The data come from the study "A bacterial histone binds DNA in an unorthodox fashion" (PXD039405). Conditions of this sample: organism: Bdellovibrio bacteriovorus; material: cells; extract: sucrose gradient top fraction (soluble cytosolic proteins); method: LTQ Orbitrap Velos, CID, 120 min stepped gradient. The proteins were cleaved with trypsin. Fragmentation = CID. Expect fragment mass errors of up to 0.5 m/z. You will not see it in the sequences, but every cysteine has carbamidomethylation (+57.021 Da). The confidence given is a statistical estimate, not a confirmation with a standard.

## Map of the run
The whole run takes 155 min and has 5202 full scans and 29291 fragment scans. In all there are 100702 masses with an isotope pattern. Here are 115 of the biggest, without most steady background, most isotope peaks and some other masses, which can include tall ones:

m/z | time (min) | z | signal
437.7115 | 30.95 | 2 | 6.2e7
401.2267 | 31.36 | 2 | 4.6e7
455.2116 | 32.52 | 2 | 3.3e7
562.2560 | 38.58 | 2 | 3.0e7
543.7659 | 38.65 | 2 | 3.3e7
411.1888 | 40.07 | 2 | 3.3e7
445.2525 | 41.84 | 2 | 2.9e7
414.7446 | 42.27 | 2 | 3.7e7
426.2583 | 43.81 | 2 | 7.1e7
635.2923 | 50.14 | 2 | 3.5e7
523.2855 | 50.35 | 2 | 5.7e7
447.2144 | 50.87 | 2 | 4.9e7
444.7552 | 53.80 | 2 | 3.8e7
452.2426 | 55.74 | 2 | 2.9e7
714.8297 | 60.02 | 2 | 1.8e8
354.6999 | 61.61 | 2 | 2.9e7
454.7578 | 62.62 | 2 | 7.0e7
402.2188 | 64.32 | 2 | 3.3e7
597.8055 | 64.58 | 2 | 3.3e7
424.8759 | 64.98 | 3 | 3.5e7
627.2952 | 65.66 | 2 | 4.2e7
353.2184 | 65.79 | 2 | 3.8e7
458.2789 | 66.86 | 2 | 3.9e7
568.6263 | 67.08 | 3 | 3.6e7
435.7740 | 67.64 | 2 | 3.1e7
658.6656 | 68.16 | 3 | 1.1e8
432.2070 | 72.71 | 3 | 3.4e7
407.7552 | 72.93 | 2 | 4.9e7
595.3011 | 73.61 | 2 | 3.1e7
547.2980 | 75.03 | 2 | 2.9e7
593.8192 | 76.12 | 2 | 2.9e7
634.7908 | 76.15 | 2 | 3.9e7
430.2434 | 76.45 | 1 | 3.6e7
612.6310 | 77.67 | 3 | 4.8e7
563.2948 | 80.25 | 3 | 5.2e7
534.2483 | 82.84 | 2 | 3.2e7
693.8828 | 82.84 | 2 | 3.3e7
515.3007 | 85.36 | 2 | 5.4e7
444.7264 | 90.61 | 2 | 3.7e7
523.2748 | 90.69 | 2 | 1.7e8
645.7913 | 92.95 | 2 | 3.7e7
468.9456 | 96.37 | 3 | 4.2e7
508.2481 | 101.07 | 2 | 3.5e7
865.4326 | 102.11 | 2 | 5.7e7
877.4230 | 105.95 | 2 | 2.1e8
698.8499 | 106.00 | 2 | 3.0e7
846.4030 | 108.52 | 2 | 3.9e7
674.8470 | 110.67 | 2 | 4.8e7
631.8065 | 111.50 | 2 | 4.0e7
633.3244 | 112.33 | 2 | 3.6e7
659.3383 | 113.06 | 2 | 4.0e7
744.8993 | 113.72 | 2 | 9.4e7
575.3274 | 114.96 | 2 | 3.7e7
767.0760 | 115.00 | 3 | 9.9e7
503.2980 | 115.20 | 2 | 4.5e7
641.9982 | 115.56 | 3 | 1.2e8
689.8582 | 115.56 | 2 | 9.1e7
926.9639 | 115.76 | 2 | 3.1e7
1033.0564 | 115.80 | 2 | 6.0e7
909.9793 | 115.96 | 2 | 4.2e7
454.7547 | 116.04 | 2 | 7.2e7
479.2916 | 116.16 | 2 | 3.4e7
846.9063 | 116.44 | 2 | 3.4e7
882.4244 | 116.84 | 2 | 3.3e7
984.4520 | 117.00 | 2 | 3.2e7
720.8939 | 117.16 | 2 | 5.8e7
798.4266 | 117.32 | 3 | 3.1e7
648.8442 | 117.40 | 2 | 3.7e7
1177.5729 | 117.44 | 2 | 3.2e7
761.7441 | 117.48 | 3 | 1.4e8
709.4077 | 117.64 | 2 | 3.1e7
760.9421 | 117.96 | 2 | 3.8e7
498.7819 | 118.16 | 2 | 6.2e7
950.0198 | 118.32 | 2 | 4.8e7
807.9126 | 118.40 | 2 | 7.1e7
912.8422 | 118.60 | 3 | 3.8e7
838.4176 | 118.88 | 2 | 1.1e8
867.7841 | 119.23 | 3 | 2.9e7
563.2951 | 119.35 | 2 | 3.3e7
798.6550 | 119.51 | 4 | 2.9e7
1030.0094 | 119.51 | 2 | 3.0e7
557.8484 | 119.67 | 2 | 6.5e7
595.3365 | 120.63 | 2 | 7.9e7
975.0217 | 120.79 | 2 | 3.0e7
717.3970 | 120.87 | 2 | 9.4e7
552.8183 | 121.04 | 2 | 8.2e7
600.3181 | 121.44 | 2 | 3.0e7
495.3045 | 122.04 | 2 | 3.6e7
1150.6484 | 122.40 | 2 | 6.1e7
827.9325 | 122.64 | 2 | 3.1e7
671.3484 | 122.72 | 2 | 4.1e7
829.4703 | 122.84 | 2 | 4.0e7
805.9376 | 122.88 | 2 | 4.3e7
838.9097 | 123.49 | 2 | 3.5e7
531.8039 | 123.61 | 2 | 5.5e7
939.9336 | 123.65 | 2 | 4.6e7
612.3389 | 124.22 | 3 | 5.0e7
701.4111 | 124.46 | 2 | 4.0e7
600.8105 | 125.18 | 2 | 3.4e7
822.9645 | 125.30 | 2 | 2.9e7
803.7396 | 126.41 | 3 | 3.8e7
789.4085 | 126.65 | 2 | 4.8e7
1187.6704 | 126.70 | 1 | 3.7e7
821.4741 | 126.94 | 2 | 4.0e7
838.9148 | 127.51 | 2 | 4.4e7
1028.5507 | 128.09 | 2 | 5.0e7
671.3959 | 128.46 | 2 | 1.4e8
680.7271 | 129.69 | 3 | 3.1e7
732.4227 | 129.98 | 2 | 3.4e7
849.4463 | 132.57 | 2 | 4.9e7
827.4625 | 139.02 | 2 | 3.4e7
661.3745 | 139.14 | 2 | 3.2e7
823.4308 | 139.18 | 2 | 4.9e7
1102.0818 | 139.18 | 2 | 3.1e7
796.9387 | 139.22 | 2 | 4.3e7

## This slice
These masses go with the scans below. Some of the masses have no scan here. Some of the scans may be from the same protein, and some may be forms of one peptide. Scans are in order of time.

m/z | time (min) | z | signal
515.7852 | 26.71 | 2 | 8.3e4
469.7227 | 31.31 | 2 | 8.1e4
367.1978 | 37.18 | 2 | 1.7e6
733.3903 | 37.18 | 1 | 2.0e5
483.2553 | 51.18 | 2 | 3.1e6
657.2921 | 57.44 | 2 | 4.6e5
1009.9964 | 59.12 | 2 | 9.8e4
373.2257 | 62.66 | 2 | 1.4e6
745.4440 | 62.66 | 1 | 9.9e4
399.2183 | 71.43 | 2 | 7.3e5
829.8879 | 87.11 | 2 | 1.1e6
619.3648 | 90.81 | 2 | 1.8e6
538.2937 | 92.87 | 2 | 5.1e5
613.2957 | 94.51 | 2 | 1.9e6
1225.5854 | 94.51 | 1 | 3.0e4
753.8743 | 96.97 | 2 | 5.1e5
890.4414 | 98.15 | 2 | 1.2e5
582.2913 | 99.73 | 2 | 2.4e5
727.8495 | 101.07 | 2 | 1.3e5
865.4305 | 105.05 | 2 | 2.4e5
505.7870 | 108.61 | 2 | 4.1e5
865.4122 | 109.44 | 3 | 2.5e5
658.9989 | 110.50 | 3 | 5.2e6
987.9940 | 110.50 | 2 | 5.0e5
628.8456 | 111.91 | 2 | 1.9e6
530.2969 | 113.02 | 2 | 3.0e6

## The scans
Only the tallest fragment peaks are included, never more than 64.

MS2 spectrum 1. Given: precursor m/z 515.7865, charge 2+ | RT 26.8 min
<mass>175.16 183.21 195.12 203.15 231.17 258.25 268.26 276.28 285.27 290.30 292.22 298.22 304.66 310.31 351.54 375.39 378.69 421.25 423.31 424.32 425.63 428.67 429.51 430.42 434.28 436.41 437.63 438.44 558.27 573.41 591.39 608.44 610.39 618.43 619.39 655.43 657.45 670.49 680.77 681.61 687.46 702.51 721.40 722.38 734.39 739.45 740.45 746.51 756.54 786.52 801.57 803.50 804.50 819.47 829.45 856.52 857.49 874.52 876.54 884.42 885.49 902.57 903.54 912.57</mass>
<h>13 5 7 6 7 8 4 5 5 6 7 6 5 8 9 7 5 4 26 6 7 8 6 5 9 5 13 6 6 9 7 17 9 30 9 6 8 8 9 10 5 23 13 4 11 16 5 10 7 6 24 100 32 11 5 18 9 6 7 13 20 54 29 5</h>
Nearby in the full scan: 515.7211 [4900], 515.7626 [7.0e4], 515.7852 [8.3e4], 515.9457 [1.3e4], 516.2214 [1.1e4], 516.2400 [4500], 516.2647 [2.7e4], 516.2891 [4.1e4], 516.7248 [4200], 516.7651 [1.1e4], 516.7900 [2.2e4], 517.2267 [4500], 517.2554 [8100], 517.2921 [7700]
Top candidate: KVGQLSGGER, 99%
Source protein: Energy-dependent translational throttle protein EttA (ettA, Q6MNC7)
Explained peaks:
  175.16 y1
  268.26 b3-NH3
  285.27 b3
  618.43 y6
  619.39 y6 M+1
  670.49 b7
  746.51 y7
  786.52 y8-NH3
  803.50 y8
  804.50 y8 M+1
  856.52 b9
  857.49 b9 M+1
  885.49 y9-NH3
  902.57 y9
  903.54 y9 M+1

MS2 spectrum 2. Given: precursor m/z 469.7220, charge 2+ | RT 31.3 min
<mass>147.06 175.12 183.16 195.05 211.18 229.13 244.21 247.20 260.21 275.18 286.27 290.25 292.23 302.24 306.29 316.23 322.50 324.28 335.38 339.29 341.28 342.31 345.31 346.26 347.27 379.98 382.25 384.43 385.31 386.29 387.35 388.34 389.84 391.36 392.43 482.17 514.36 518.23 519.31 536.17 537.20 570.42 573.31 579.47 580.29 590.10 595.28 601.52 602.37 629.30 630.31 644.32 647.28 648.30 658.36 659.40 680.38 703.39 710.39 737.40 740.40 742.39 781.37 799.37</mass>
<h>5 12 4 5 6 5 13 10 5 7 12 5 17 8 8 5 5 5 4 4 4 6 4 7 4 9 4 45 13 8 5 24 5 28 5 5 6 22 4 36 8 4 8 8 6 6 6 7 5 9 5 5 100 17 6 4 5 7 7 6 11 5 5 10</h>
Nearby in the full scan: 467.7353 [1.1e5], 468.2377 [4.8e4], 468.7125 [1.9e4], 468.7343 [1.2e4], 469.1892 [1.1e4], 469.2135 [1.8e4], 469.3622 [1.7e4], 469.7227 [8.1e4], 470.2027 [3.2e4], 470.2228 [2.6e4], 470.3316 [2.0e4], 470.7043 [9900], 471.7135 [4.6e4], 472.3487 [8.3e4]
Top candidate: YKEDPMR, 99%
Source protein: Membrane protein insertase YidC (yidC, Q6MGL3)
Explained peaks:
  175.12 y1
  275.18 b2-NH3
  292.23 b2
  306.29 y2
  388.34 y6^2
  518.23 y4
  536.17 b4
  537.20 b4 M+1
  629.30 y5-H2O
  647.28 y5
  648.30 y5 M+1

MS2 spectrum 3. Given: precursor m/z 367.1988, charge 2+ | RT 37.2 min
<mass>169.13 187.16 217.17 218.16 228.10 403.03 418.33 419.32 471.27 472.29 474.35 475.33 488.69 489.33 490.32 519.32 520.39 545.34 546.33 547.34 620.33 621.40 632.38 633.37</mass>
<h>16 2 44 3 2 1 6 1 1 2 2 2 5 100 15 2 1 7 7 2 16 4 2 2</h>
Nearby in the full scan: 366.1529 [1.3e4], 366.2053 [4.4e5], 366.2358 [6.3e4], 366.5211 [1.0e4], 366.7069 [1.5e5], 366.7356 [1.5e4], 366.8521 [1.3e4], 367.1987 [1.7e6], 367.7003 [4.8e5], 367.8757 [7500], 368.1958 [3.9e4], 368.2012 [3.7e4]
Top candidate: IMAGVDK, 90%
Source protein: Energy-dependent translational throttle protein EttA (ettA, Q6MNC7)
Explained peaks:
  217.17 a2
  418.33 y4
  419.32 y4 M+1
  489.33 y5
  490.32 y5 M+1
  620.33 y6
  621.40 y6 M+1

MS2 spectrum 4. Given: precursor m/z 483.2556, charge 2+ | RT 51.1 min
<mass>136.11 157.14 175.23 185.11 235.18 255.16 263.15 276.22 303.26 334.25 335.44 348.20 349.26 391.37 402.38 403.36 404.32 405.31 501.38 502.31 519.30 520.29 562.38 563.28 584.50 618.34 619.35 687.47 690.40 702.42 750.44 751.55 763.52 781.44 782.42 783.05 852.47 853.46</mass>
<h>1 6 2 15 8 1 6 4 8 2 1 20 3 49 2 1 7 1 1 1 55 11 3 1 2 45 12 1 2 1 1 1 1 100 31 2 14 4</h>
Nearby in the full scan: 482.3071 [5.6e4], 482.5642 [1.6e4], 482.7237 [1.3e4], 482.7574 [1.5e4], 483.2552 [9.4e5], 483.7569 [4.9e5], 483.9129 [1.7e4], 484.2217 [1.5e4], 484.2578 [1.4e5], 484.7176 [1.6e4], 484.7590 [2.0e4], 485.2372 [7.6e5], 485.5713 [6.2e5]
Top candidate: IAYVDQTR, 99%
Source protein: Energy-dependent translational throttle protein EttA (ettA, Q6MNC7)
Explained peaks:
  136.11 immonium Y
  185.11 b2
  276.22 y2
  348.20 b3
  391.37 y6^2
  404.32 y3
  405.31 y3 M+1
  519.30 y4
  520.29 y4 M+1
  562.38 b5
  563.28 b5 M+1
  618.34 y5
  619.35 y5 M+1
  690.40 b6
  781.44 y6
  782.42 y6 M+1
  852.47 y7
  853.46 y7 M+1

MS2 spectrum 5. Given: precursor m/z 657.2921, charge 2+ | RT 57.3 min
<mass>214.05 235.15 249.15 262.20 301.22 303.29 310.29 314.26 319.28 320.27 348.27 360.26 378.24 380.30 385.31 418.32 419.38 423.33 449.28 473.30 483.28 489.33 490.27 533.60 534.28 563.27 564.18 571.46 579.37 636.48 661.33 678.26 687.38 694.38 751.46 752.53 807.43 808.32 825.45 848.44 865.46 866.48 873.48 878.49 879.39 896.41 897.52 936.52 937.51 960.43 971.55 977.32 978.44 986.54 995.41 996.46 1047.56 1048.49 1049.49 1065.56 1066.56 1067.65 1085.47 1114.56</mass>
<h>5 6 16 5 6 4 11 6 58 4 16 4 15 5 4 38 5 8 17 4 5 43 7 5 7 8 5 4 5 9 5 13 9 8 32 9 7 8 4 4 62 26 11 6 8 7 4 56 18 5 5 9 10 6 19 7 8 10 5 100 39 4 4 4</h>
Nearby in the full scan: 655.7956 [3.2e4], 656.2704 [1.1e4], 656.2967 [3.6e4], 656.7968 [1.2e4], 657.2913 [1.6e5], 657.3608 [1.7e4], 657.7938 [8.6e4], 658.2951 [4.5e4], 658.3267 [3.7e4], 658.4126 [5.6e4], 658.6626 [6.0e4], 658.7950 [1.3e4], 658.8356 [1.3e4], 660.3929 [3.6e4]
Top candidate: TM(ox)EANDFAVGSR, 99%
Source protein: Putative glycosyl transferase (Bd1561, Q6MMR3)
Explained peaks:
  249.15 b2
  262.20 y2
  301.22 y3-H2O
  319.28 y3
  360.26 b3-H2O
  378.24 b3
  418.32 y4
  419.38 y4 M+1
  449.28 b4
  489.33 y5
  490.27 y5 M+1
  563.27 b5
  636.48 y6
  661.33 b6-NH3
  678.26 b6
  751.46 y7
  752.53 y7 M+1
  807.43 b7-H2O
  808.32 b7-NH3
  825.45 b7
  848.44 y8-NH3
  865.46 y8
  866.48 y8 M+1
  878.49 b8-H2O
  879.39 b8-NH3
  896.41 b8
  897.52 b8 M+1
  936.52 y9
  937.51 y9 M+1
  978.44 b9-NH3
  995.41 b9
  996.46 b9 M+1
  1047.56 y10-H2O
  1048.49 y10-NH3
  1049.49 y10-NH3 M+1
  1065.56 y10
  1066.56 y10 M+1

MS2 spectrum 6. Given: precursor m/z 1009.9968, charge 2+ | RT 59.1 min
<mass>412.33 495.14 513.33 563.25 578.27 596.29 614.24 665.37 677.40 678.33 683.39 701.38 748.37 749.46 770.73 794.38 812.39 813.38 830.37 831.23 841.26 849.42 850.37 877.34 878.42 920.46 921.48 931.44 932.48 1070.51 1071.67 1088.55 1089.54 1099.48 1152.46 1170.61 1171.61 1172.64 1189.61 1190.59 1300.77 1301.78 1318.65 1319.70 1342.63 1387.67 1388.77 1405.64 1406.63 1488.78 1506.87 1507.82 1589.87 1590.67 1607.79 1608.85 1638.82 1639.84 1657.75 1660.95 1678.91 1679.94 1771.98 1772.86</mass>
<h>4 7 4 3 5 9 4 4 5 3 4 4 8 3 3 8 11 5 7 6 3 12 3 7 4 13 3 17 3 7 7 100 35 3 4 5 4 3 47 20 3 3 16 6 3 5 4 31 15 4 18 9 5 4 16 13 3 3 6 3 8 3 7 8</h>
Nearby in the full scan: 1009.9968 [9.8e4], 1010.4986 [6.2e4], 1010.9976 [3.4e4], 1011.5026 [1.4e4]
Top candidate: PATAATTSETPAATANTVDTK, 99%
Source protein: Membrane protein insertase YidC (yidC, Q6MGL3)
Explained peaks:
  412.33 b5
  513.33 b6
  563.25 y5
  596.29 b7-H2O
  614.24 b7
  677.40 y6
  683.39 b8-H2O
  701.38 b8
  748.37 y7
  749.46 y7 M+1
  812.39 b9-H2O
  830.37 b9
  849.42 y8
  850.37 y8 M+1
  920.46 y9
  921.48 y9 M+1
  931.44 b10
  932.48 b10 M+1
  1070.51 y11-H2O
  1088.55 y11
  1089.54 y11 M+1
  1099.48 b12
  1170.61 b13
  1189.61 y12
  1190.59 y12 M+1
  1300.77 y13-H2O
  1301.78 y13-H2O M+1
  1318.65 y13
  1319.70 y13 M+1
  1342.63 b15
  1387.67 y14-H2O
  1388.77 y14-H2O M+1
  1405.64 y14
  1406.63 y14 M+1
  1488.78 y15-H2O
  1506.87 y15
  1507.82 y15 M+1
  1589.87 y16-H2O
  1607.79 y16
  1608.85 y16 M+1
  1638.82 b18-H2O
  1660.95 y17-H2O
  1678.91 y17
  1679.94 y17 M+1
  1771.98 b19
  1772.86 b19 M+1

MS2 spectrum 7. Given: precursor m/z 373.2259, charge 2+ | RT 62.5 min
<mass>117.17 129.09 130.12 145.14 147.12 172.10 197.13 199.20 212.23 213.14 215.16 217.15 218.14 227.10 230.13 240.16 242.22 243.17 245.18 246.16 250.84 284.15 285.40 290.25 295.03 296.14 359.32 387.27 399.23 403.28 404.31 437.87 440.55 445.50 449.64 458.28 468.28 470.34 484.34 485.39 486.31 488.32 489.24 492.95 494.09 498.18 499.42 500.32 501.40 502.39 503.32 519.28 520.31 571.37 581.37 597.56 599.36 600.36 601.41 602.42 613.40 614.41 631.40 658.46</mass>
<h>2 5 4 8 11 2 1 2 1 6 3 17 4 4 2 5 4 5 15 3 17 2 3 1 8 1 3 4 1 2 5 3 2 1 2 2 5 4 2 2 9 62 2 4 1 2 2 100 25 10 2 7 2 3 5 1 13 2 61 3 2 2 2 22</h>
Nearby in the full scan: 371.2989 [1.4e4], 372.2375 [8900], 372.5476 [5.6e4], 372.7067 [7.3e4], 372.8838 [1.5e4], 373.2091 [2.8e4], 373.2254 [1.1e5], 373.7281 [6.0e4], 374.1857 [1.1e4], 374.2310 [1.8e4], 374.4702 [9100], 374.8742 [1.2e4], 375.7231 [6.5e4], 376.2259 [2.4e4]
Top candidate: SGLEVLK, 99%
Source protein: Putative response regulatory protein (Bd1347, Q6MNB3)
Explained peaks:
  117.17 a2
  129.09 y1-H2O
  145.14 b2
  147.12 y1
  240.16 b3-H2O
  242.22 y2-H2O
  243.17 y2-NH3
  359.32 y3
  387.27 b4
  468.28 b5-H2O
  470.34 y4-H2O
  486.31 b5
  488.32 y4
  489.24 y4 M+1
  571.37 a6
  581.37 b6-H2O
  599.36 b6
  600.36 b6 M+1
  601.41 y5
  602.42 y5 M+1
  658.46 y6

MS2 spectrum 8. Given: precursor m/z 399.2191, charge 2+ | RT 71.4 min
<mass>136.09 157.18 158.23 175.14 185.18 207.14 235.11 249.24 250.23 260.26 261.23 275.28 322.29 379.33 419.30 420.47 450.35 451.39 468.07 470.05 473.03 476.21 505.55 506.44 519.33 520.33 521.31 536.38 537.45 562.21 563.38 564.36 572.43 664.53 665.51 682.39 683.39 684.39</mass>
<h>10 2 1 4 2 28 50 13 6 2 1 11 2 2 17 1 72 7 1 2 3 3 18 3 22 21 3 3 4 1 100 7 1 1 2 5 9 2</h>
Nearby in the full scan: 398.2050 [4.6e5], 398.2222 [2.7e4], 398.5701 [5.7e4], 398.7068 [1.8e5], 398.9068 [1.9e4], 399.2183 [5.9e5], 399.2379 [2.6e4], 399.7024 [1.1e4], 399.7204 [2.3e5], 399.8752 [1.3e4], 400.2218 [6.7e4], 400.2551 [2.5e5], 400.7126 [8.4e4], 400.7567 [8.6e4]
Top candidate: AYIAGFR, 99%
Source protein: Putative glycosyl transferase (Bd1561, Q6MMR3)
Explained peaks:
  136.09 immonium Y
  175.14 y1
  207.14 a2
  235.11 b2
  379.33 y3
  419.30 b4
  420.47 b4 M+1
  450.35 y4
  451.39 y4 M+1
  476.21 b5
  563.38 y5
  564.36 y5 M+1

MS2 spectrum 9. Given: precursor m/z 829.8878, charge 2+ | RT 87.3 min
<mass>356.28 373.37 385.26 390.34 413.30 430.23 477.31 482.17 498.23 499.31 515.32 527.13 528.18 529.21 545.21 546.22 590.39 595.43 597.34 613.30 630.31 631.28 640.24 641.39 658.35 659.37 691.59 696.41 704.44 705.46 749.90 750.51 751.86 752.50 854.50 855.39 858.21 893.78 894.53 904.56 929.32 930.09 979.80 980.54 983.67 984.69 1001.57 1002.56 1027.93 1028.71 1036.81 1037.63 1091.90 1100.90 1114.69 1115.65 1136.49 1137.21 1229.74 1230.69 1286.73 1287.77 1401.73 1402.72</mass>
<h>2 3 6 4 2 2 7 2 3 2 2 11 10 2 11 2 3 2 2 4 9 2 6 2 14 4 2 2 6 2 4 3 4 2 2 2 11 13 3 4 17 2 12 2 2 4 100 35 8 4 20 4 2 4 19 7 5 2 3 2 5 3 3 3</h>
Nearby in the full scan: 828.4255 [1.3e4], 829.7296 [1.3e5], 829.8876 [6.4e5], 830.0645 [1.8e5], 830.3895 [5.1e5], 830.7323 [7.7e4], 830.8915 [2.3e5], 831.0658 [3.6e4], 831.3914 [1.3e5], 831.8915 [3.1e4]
Top candidate: CPDGDLPVTNLSGGEK, 99%
Source protein: Energy-dependent translational throttle protein EttA (ettA, Q6MNC7)
Explained peaks:
  390.34 y4
  430.23 b4
  477.31 y5
  527.13 b5-H2O
  545.21 b5
  546.22 b5 M+1
  590.39 y6
  630.31 a6
  640.24 b6-H2O
  641.39 b6-H2O M+1
  658.35 b6
  659.37 b6 M+1
  704.44 y7
  705.46 y7 M+1
  749.90 y15^2
  854.50 b8
  904.56 y9
  983.67 y10-H2O
  1001.57 y10
  1002.56 y10 M+1
  1114.69 y11
  1115.65 y11 M+1
  1229.74 y12
  1230.69 y12 M+1
  1286.73 y13
  1287.77 y13 M+1
  1401.73 y14
  1402.72 y14 M+1

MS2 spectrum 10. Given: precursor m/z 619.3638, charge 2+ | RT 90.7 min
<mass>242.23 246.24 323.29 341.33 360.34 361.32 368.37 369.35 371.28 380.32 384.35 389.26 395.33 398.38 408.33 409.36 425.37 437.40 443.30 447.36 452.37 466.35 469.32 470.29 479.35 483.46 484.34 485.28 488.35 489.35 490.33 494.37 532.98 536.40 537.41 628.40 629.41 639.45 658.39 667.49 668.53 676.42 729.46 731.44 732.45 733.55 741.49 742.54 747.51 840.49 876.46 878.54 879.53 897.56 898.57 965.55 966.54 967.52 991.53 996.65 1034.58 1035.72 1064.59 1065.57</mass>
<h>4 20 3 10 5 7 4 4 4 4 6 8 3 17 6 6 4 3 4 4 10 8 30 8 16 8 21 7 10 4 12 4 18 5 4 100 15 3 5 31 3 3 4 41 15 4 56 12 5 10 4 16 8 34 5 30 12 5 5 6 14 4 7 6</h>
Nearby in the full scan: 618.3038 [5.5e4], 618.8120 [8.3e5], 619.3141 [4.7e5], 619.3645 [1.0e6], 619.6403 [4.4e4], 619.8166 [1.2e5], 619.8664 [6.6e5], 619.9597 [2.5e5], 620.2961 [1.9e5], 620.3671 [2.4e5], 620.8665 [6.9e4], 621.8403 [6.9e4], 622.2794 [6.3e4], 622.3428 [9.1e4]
Top candidate: GAIVGVIGPNGVGK, 99%
Source protein: Energy-dependent translational throttle protein EttA (ettA, Q6MNC7)
Explained peaks:
  242.23 b3
  323.29 b4-H2O
  341.33 b4
  360.34 y4
  371.28 y8^2
  380.32 b5-H2O
  398.38 b5
  469.32 a6
  479.35 b6-H2O
  628.40 y7
  629.41 y7 M+1
  639.45 a8
  667.49 b8
  668.53 b8 M+1
  741.49 y8
  742.54 y8 M+1
  840.49 y9
  878.54 b10
  897.56 y10
  898.57 y10 M+1
  996.65 y11
  1034.58 b12
  1035.72 b12 M+1

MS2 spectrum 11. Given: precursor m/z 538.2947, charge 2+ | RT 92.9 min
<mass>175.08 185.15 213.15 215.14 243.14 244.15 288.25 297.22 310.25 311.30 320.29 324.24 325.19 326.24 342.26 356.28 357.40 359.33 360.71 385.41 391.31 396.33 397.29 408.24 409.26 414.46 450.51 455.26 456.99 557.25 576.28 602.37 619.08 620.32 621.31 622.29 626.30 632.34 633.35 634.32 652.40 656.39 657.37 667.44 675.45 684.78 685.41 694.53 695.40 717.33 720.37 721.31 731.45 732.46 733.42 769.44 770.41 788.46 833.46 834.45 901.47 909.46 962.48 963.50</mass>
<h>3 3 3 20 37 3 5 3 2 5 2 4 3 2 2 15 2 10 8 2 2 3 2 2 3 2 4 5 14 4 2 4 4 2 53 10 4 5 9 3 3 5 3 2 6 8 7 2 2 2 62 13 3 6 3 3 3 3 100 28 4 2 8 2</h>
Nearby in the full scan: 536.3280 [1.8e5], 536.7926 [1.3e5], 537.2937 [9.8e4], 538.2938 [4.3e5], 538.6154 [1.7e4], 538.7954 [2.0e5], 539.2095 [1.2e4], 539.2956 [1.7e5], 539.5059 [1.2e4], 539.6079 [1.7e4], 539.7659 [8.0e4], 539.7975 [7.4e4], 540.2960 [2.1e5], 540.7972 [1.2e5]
Top candidate: IEIVM(ox)DALR, 99%
Source protein: Energy-dependent translational throttle protein EttA (ettA, Q6MNC7)
Explained peaks:
  175.08 y1
  215.14 a2
  243.14 b2
  288.25 y2
  311.30 y5^2
  342.26 y3-NH3
  356.28 b3
  357.40 b3 M+1
  359.33 y3
  360.71 y6^2
  455.26 b4
  602.37 b5
  621.31 y5
  622.29 y5 M+1
  717.33 b6
  720.37 y6
  721.31 y6 M+1
  788.46 b7
  833.46 y7
  834.45 y7 M+1
  901.47 b8
  962.48 y8
  963.50 y8 M+1

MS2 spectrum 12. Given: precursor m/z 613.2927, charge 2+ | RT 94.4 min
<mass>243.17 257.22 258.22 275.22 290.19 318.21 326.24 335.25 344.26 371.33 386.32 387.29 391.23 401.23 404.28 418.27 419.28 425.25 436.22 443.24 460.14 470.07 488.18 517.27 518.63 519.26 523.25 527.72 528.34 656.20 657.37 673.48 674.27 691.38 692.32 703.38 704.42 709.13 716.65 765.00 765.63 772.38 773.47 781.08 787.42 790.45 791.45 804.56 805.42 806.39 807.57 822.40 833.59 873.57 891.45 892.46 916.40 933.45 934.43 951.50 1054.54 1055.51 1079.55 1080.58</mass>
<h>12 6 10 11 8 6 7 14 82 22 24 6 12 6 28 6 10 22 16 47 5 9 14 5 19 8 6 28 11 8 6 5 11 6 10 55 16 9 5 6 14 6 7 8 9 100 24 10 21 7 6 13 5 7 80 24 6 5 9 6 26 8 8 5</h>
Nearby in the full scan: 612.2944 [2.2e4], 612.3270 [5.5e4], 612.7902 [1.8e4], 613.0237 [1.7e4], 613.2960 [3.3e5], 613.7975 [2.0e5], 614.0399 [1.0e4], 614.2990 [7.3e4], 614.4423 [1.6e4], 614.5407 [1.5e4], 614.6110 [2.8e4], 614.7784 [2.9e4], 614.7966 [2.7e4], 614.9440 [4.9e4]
Top candidate: GNYTSWLEQK, 99%
Source protein: Energy-dependent translational throttle protein EttA (ettA, Q6MNC7)
Explained peaks:
  257.22 y2-H2O
  258.22 y2-NH3
  275.22 y2
  318.21 b3-NH3
  335.25 b3
  386.32 y3-H2O
  404.28 y3
  418.27 b4-H2O
  419.28 b4-NH3
  436.22 b4
  517.27 y4
  523.25 b5
  527.72 y8^2
  691.38 b6-H2O
  692.32 b6-NH3
  703.38 y5
  704.42 y5 M+1
  772.38 y6-H2O
  773.47 y6-NH3
  790.45 y6
  791.45 y6 M+1
  805.42 b7-NH3
  806.39 b7-NH3 M+1
  822.40 b7
  873.57 y7-H2O
  891.45 y7
  892.46 y7 M+1
  933.45 b8-H2O
  934.43 b8-NH3
  951.50 b8
  1054.54 y8
  1055.51 y8 M+1
  1079.55 b9
  1080.58 b9 M+1

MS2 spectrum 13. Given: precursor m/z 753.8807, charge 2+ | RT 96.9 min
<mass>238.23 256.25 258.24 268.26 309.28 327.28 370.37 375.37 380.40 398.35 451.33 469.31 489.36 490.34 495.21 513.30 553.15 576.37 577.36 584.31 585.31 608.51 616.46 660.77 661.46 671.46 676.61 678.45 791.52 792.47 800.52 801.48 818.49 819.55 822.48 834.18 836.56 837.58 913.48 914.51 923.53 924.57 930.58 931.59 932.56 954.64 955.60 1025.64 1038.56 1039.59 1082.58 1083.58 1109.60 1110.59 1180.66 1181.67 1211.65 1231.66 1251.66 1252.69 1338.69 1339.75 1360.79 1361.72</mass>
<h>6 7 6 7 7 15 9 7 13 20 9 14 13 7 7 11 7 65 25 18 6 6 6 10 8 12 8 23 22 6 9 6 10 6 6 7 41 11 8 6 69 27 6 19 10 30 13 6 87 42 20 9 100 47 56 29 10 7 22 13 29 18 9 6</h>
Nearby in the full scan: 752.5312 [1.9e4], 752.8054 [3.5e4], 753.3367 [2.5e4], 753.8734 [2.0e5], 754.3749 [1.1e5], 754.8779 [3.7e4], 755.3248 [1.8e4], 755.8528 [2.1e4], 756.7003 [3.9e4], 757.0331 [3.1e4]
Top candidate: APSAAADSFISNVEK, 90%
Source protein: Putative phosphate regulon protein (Bd2761, Q6MJL4)
Explained peaks:
  238.23 b3-H2O
  256.25 b3
  258.24 y2-H2O
  309.28 b4-H2O
  327.28 b4
  375.37 y3
  380.40 b5-H2O
  398.35 b5
  451.33 b6-H2O
  469.31 b6
  489.36 y4
  576.37 y5
  577.36 y5 M+1
  584.31 b7
  585.31 b7 M+1
  671.46 b8 or y6-H2O
  818.49 b9 or y7-H2O
  836.56 y7
  837.58 y7 M+1
  913.48 b10-H2O
  923.53 y8
  924.57 y8 M+1
  931.59 b10
  932.56 b10 M+1
  1038.56 y9
  1039.59 y9 M+1
  1109.60 y10
  1110.59 y10 M+1
  1180.66 y11
  1181.67 y11 M+1
  1231.66 b13
  1251.66 y12
  1252.69 y12 M+1
  1338.69 y13
  1339.75 y13 M+1
  1360.79 b14
  1361.72 b14 M+1

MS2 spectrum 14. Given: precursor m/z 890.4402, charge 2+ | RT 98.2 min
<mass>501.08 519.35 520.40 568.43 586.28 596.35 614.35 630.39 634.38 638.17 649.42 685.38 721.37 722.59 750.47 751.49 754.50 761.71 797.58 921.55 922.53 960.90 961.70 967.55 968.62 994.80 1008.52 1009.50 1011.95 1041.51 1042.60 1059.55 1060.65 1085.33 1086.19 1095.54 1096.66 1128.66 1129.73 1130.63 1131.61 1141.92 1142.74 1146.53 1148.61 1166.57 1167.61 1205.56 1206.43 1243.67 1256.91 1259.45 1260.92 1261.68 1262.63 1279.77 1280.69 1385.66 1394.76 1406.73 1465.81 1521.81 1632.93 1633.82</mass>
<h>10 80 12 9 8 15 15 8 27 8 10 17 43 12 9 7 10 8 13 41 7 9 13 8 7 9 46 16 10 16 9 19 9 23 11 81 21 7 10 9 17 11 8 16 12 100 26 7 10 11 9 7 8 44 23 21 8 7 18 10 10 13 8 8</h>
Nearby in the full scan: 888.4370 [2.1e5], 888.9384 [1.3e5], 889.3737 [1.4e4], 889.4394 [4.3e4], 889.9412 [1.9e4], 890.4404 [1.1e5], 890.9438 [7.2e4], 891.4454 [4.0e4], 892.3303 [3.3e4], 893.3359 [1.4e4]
Top candidate: VSQADIASSSLSDPQFK, 99%
Source protein: Putative lipoprotein LipL45 (Bd1035, Q6MP32)
Explained peaks:
  519.35 y4
  520.40 y4 M+1
  586.28 a6
  596.35 b6-H2O
  614.35 b6
  634.38 y5
  685.38 b7
  721.37 y6
  754.50 b8-H2O
  797.58 y15^2
  921.55 y8
  922.53 y8 M+1
  1008.52 y9
  1009.50 y9 M+1
  1041.51 b11-H2O
  1042.60 b11-H2O M+1
  1059.55 b11
  1060.65 b11 M+1
  1095.54 y10
  1096.66 y10 M+1
  1128.66 b12-H2O
  1146.53 b12
  1148.61 y11-H2O
  1166.57 y11
  1167.61 y11 M+1
  1243.67 b13-H2O
  1261.68 b13
  1279.77 y12
  1280.69 y12 M+1
  1394.76 y13
  1465.81 y14

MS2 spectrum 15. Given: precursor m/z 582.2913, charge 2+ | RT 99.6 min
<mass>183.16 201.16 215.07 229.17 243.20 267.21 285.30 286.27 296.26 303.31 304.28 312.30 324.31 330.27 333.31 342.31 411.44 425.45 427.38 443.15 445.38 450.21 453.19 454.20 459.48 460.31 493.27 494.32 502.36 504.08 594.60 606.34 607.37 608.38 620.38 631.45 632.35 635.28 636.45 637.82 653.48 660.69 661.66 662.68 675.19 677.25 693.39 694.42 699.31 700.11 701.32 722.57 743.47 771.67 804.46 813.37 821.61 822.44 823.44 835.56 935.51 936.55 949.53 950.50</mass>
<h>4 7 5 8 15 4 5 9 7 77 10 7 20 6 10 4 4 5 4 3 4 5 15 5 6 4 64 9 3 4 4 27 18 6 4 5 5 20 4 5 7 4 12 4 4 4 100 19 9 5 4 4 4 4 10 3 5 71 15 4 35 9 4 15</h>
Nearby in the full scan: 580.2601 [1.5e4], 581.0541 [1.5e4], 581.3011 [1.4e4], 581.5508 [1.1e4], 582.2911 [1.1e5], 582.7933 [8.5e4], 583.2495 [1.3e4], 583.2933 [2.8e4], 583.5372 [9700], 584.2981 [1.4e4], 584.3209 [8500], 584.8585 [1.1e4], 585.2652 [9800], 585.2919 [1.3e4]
Top candidate: EVIESICWK, 98%
Source protein: Putative phosphate regulon protein (Bd2761, Q6MJL4)
Explained peaks:
  201.16 a2
  229.17 b2
  324.31 b3-H2O
  333.31 y2
  342.31 b3
  453.19 b4-H2O
  454.20 b4-H2O M+1
  493.27 y3
  494.32 y3 M+1
  606.34 y4
  653.48 b6-H2O
  693.39 y5
  694.42 y5 M+1
  804.46 y6-H2O
  813.37 b7-H2O
  822.44 y6
  823.44 y6 M+1
  935.51 y7
  936.55 y7 M+1

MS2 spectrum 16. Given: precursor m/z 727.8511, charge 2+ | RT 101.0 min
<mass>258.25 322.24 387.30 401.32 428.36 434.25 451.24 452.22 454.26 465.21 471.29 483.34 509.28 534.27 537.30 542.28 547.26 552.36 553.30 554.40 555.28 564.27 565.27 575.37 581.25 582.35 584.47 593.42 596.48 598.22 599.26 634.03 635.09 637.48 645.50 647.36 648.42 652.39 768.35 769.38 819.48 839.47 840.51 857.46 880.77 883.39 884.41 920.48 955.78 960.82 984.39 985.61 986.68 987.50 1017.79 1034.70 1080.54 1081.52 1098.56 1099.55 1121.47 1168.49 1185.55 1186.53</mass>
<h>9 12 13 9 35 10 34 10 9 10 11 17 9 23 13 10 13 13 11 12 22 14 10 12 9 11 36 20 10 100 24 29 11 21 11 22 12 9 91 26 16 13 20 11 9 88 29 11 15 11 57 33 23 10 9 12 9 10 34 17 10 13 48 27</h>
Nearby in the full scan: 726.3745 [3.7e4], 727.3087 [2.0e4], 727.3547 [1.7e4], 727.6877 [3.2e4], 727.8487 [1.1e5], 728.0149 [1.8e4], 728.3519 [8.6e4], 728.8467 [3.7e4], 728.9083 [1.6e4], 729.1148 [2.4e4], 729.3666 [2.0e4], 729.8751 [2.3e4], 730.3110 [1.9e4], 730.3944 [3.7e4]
Top candidate: LGVSNTDGLFEM(ox)R, 99%
Source protein: Membrane protein insertase YidC (yidC, Q6MGL3)
Explained peaks:
  322.24 y2
  451.24 y3
  452.22 y3 M+1
  454.26 b5-NH3
  471.29 b5
  555.28 b6-NH3
  581.25 y4-NH3
  593.42 y10^2
  598.22 y4
  599.26 y4 M+1
  768.35 y6
  769.38 y6 M+1
  839.47 b9-H2O
  857.46 b9
  883.39 y7
  884.41 y7 M+1
  984.39 y8
  1098.56 y9
  1099.55 y9 M+1
  1168.49 y10-NH3
  1185.55 y10
  1186.53 y10 M+1

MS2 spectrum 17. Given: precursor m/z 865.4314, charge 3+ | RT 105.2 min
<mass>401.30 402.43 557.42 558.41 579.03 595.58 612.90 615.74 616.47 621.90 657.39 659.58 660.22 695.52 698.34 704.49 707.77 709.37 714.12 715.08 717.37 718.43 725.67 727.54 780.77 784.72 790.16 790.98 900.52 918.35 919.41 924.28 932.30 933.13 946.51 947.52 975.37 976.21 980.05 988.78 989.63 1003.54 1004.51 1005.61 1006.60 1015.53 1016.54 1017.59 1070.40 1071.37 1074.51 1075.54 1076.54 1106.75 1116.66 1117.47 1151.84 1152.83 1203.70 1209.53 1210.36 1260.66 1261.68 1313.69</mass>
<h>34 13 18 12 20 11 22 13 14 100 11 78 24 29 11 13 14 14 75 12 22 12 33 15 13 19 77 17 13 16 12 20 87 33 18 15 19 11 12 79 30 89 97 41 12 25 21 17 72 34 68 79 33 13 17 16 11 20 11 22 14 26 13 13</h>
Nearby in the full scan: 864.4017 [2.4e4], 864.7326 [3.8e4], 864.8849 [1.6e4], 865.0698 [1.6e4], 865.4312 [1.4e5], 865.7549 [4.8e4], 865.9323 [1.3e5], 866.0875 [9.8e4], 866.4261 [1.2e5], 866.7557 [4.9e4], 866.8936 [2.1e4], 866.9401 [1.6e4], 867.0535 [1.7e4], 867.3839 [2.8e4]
Top candidate: unassigned

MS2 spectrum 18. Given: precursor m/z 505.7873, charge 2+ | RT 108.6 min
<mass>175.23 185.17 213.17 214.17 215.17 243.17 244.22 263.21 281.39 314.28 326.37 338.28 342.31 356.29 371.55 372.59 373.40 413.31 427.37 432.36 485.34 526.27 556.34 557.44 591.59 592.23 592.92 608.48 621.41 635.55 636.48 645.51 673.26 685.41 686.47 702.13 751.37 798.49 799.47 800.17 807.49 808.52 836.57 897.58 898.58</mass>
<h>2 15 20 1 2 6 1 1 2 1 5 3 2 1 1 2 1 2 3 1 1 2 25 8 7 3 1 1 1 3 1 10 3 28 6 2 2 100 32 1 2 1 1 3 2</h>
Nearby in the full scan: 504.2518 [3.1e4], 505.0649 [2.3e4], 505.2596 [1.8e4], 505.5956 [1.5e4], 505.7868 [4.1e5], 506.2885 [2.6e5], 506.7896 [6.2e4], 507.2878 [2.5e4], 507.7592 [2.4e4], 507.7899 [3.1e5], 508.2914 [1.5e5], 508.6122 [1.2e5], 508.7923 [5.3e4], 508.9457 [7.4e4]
Top candidate: IVLEAFYR, 70%; IVIEAFYR, 25%
Source protein: Putative glycosyl transferase (Bd1561, Q6MMR3)
Explained peaks, taking the likeliest candidate:
  185.17 a2
  213.17 b2
  326.37 b3
  338.28 y2
  427.37 a4
  556.34 y4
  557.44 y4 M+1
  645.51 a6
  685.41 y5
  686.47 y5 M+1
  798.49 y6
  799.47 y6 M+1
  897.58 y7
  898.58 y7 M+1

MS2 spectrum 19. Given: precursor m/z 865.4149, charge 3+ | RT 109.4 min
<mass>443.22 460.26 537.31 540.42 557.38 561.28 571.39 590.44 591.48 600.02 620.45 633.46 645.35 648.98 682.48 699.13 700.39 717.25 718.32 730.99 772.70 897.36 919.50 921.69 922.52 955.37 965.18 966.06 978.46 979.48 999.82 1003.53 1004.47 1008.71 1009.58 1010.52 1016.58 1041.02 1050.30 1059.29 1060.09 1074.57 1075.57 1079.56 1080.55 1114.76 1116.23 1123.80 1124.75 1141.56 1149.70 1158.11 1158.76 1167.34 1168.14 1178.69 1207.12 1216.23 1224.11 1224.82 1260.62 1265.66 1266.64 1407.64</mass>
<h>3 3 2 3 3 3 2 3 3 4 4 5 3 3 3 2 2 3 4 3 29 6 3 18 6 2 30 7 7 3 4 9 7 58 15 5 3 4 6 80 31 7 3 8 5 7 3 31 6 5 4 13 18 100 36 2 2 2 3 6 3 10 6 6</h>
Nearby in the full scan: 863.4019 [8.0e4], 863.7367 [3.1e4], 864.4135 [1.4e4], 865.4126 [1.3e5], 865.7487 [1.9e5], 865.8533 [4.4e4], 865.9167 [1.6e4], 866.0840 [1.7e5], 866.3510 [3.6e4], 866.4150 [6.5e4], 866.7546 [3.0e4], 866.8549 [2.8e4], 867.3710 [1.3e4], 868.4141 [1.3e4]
Top candidate: FNSETSSFTNTISVTNPTEDFKK, 99%
Source protein: Membrane protein insertase YidC (yidC, Q6MGL3)
Explained peaks:
  537.31 y4
  561.28 b5-H2O
  633.46 y11^2
  921.69 y16^2
  965.18 y17^2 or b18^2
  978.46 y8
  979.48 y8 M+1
  1008.71 y18^2
  1059.29 y19^2
  1079.56 y9
  1080.55 y9 M+1
  1123.80 y20^2
  1158.11 y21-H2O^2
  1167.34 y21^2
  1178.69 y10
  1224.11 y22^2
  1265.66 y11
  1266.64 y11 M+1

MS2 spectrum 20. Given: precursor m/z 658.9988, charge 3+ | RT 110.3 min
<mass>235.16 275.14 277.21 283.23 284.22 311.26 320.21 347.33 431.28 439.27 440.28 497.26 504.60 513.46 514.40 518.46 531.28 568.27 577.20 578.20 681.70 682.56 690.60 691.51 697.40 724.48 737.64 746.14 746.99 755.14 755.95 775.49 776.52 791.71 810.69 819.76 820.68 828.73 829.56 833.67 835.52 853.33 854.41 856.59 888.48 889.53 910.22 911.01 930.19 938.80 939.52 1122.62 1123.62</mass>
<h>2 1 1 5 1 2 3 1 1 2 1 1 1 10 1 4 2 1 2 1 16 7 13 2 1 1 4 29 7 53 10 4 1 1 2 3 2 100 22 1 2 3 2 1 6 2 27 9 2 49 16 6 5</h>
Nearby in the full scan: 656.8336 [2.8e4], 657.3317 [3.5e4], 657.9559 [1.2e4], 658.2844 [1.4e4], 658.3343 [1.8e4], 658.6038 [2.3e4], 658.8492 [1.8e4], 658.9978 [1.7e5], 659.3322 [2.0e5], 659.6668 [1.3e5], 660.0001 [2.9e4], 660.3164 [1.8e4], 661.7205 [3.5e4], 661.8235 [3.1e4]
Top candidate: VGYFEQEPHLDEALTVK, 99%
Source protein: Energy-dependent translational throttle protein EttA (ettA, Q6MNC7)
Explained peaks:
  320.21 b3
  439.27 a4
  513.46 y9^2
  681.70 y12-H2O^2 or y12-NH3^2
  690.60 y12^2
  746.14 y13-H2O^2
  755.14 y13^2
  775.49 y7
  776.52 y7 M+1
  828.73 y14^2
  853.33 b7
  888.48 y8
  889.53 y8 M+1
  910.22 y15^2
  938.80 y16^2
  1122.62 y10
  1123.62 y10 M+1

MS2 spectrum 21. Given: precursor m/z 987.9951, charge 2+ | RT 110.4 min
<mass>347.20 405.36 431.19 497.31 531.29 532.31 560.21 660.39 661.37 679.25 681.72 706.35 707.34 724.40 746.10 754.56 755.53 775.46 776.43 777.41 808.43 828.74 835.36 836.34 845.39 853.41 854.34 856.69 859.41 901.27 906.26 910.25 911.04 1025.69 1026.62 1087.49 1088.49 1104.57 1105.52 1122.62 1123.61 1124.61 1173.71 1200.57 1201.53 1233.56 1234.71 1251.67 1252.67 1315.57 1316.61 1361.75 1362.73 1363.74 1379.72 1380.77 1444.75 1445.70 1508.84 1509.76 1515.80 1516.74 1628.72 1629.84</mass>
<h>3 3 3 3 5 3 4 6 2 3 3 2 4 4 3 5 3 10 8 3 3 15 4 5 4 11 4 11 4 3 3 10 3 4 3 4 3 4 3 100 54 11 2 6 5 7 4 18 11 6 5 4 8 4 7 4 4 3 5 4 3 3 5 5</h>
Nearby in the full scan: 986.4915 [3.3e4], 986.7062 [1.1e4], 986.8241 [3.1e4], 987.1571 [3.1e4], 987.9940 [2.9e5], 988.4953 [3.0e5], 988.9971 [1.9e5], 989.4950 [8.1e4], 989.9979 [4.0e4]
The same neutral mass as scan 20, in a different charge state and at about the same time. Shared peaks include scan 20's b7, y7, y10, y14^2 and y15^2.
Top candidate: VGYFEQEPHLDEALTVK, 99%
Source protein: Energy-dependent translational throttle protein EttA (ettA, Q6MNC7)
Explained peaks:
  347.20 y3
  531.29 y5
  660.39 y6
  661.37 y6 M+1
  706.35 b6-H2O
  707.34 b6-NH3
  724.40 b6
  775.46 y7
  828.74 y14^2
  835.36 b7-H2O
  836.34 b7-NH3
  853.41 b7
  854.34 b7 M+1
  910.25 y15^2
  1025.69 y9
  1026.62 y9 M+1
  1087.49 b9
  1088.49 b9 M+1
  1104.57 y10-H2O
  1122.62 y10
  1123.61 y10 M+1
  1200.57 b10
  1201.53 b10 M+1
  1233.56 y11-H2O
  1251.67 y11
  1252.67 y11 M+1
  1315.57 b11
  1316.61 b11 M+1
  1361.75 y12-H2O
  1362.73 y12-NH3
  1363.74 y12-NH3 M+1
  1379.72 y12
  1380.77 y12 M+1
  1444.75 b12
  1445.70 b12 M+1
  1508.84 y13
  1509.76 y13 M+1
  1515.80 b13
  1516.74 b13 M+1
  1628.72 b14
  1629.84 b14 M+1

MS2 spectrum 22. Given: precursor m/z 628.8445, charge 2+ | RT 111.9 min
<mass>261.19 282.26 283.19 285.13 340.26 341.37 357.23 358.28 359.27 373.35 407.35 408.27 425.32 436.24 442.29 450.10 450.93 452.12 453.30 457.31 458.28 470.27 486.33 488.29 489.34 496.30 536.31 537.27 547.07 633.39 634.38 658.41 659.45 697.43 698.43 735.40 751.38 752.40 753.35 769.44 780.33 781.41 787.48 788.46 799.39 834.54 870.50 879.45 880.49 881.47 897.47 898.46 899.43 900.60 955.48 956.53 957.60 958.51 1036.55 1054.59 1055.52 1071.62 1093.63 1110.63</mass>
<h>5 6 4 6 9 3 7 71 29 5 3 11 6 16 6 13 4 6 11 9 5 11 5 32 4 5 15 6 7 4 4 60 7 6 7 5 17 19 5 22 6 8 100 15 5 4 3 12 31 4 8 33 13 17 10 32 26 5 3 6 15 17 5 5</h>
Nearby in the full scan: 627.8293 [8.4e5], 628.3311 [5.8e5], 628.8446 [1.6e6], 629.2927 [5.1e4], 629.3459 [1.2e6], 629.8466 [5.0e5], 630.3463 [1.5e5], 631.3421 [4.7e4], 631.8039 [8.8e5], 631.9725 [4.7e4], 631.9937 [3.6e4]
Top candidate: ANNGIEGIDLLK, 99%
Source protein: Putative response regulatory protein (Bd1347, Q6MNB3)
Explained peaks:
  282.26 b3-H2O
  340.26 b4-NH3
  357.23 b4
  373.35 y3
  442.29 a5
  453.30 b5-NH3
  470.27 b5
  488.29 y4
  489.34 y4 M+1
  536.31 y10^2
  658.41 y6
  659.45 y6 M+1
  751.38 b8-H2O
  752.40 b8-NH3
  753.35 b8-NH3 M+1
  769.44 b8
  787.48 y7
  788.46 y7 M+1
  900.60 y8
  957.60 y9
  958.51 y9 M+1
  1054.59 y10-NH3
  1071.62 y10
  1093.63 b11-NH3
  1110.63 b11

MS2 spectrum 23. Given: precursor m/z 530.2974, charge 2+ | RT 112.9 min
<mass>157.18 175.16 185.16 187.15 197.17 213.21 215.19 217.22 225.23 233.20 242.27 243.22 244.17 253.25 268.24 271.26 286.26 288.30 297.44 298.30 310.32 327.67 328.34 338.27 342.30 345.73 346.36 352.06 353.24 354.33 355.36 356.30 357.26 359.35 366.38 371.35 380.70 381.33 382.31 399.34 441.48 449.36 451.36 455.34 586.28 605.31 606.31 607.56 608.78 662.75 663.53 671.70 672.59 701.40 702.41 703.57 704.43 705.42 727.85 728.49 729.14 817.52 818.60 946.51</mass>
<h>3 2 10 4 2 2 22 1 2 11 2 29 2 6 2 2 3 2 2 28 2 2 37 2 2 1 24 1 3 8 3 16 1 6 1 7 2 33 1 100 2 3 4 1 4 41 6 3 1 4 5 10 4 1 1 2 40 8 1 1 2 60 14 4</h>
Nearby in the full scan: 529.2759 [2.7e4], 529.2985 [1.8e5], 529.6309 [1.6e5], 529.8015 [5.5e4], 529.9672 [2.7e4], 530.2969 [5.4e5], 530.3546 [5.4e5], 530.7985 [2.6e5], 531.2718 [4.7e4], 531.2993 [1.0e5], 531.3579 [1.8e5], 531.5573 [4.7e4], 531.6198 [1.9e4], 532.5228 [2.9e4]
Compared with scan 11, the neutral mass is about 15.99 Da lighter. The peaks in common include that scan's b2, b3, b4, y1, y2 and y3. Shifted by that mass: scan 11's b5 to 586.28, b6 to 701.40, y5 to 605.31, y6 to 704.43, y7 to 817.52.
Top candidate: IEIVMDALR, 99%
Source protein: Energy-dependent translational throttle protein EttA (ettA, Q6MNC7)
Explained peaks:
  157.18 y1-H2O
  175.16 y1
  215.19 a2
  243.22 b2
  288.30 y2
  328.34 a3
  342.30 y3-NH3
  356.30 b3
  357.26 b3 M+1
  359.35 y3
  455.34 b4
  586.28 b5
  605.31 y5
  606.31 y5 M+1
  701.40 b6
  704.43 y6
  705.42 y6 M+1
  817.52 y7
  818.60 y7 M+1
  946.51 y8

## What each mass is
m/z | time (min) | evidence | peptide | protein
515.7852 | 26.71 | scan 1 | KVGQLSGGER | ettA
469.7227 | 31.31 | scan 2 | YKEDPMR | yidC
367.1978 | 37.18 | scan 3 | IMAGVDK | ettA
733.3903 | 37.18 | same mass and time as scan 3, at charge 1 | IMAGVDK | ettA
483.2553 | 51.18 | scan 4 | IAYVDQTR | ettA
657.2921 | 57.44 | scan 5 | TM(ox)EANDFAVGSR | Putative glycosyl transferase (Q6MMR3)
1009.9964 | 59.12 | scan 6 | PATAATTSETPAATANTVDTK | yidC
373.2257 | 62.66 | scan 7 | SGLEVLK | Putative response regulatory protein (Q6MNB3)
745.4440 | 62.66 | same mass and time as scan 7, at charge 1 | SGLEVLK | Putative response regulatory protein (Q6MNB3)
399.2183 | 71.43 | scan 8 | AYIAGFR | Putative glycosyl transferase (Q6MMR3)
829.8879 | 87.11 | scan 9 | CPDGDLPVTNLSGGEK | ettA
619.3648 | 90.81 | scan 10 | GAIVGVIGPNGVGK | ettA
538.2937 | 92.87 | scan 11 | IEIVM(ox)DALR | ettA
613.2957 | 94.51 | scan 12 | GNYTSWLEQK | ettA
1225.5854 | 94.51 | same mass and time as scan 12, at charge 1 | GNYTSWLEQK | ettA
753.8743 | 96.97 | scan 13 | APSAAADSFISNVEK | Putative phosphate regulon protein (Q6MJL4)
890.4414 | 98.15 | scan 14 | VSQADIASSSLSDPQFK | Putative lipoprotein LipL45 (Q6MP32)
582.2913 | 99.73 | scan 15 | EVIESICWK | Putative phosphate regulon protein (Q6MJL4)
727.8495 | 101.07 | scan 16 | LGVSNTDGLFEM(ox)R | yidC
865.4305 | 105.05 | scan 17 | not assigned | -
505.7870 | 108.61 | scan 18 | IVLEAFYR (I or L uncertain) | Putative glycosyl transferase (Q6MMR3)
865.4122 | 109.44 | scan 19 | FNSETSSFTNTISVTNPTEDFKK | yidC
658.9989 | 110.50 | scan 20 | VGYFEQEPHLDEALTVK | ettA
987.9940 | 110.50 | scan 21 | VGYFEQEPHLDEALTVK | ettA
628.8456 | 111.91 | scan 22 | ANNGIEGIDLLK | Putative response regulatory protein (Q6MNB3)
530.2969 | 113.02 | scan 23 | IEIVMDALR | ettA

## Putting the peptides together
- Scans 1, 3, 4, 9, 10, 11, 12, 20, 21 and 23: 8 peptides of Energy-dependent translational throttle protein EttA (ettA, Q6MNC7). These scans cover residues 52-58, 72-88, 148-172, 246-255, 353-366, 392-399 and 445-454 of its 556 residues.
- Scans 2, 6, 16 and 19: 4 peptides of Membrane protein insertase YidC (yidC, Q6MGL3). These scans cover residues 53-73, 122-134, 171-193 and 395-401 of its 539 residues.
- Scans 5, 8 and 18: 3 peptides of Putative glycosyl transferase (Bd1561, Q6MMR3). These scans cover residues 71-77, 107-118 and 217-224 of its 231 residues.
- Scans 7 and 22: 2 peptides of Putative response regulatory protein (Bd1347, Q6MNB3). These scans cover residues 57-68 and 85-91 of its 152 residues.
- Scans 13 and 15: 2 peptides of Putative phosphate regulon protein (Bd2761, Q6MJL4). These scans cover residues 266-280 and 335-343 of its 368 residues.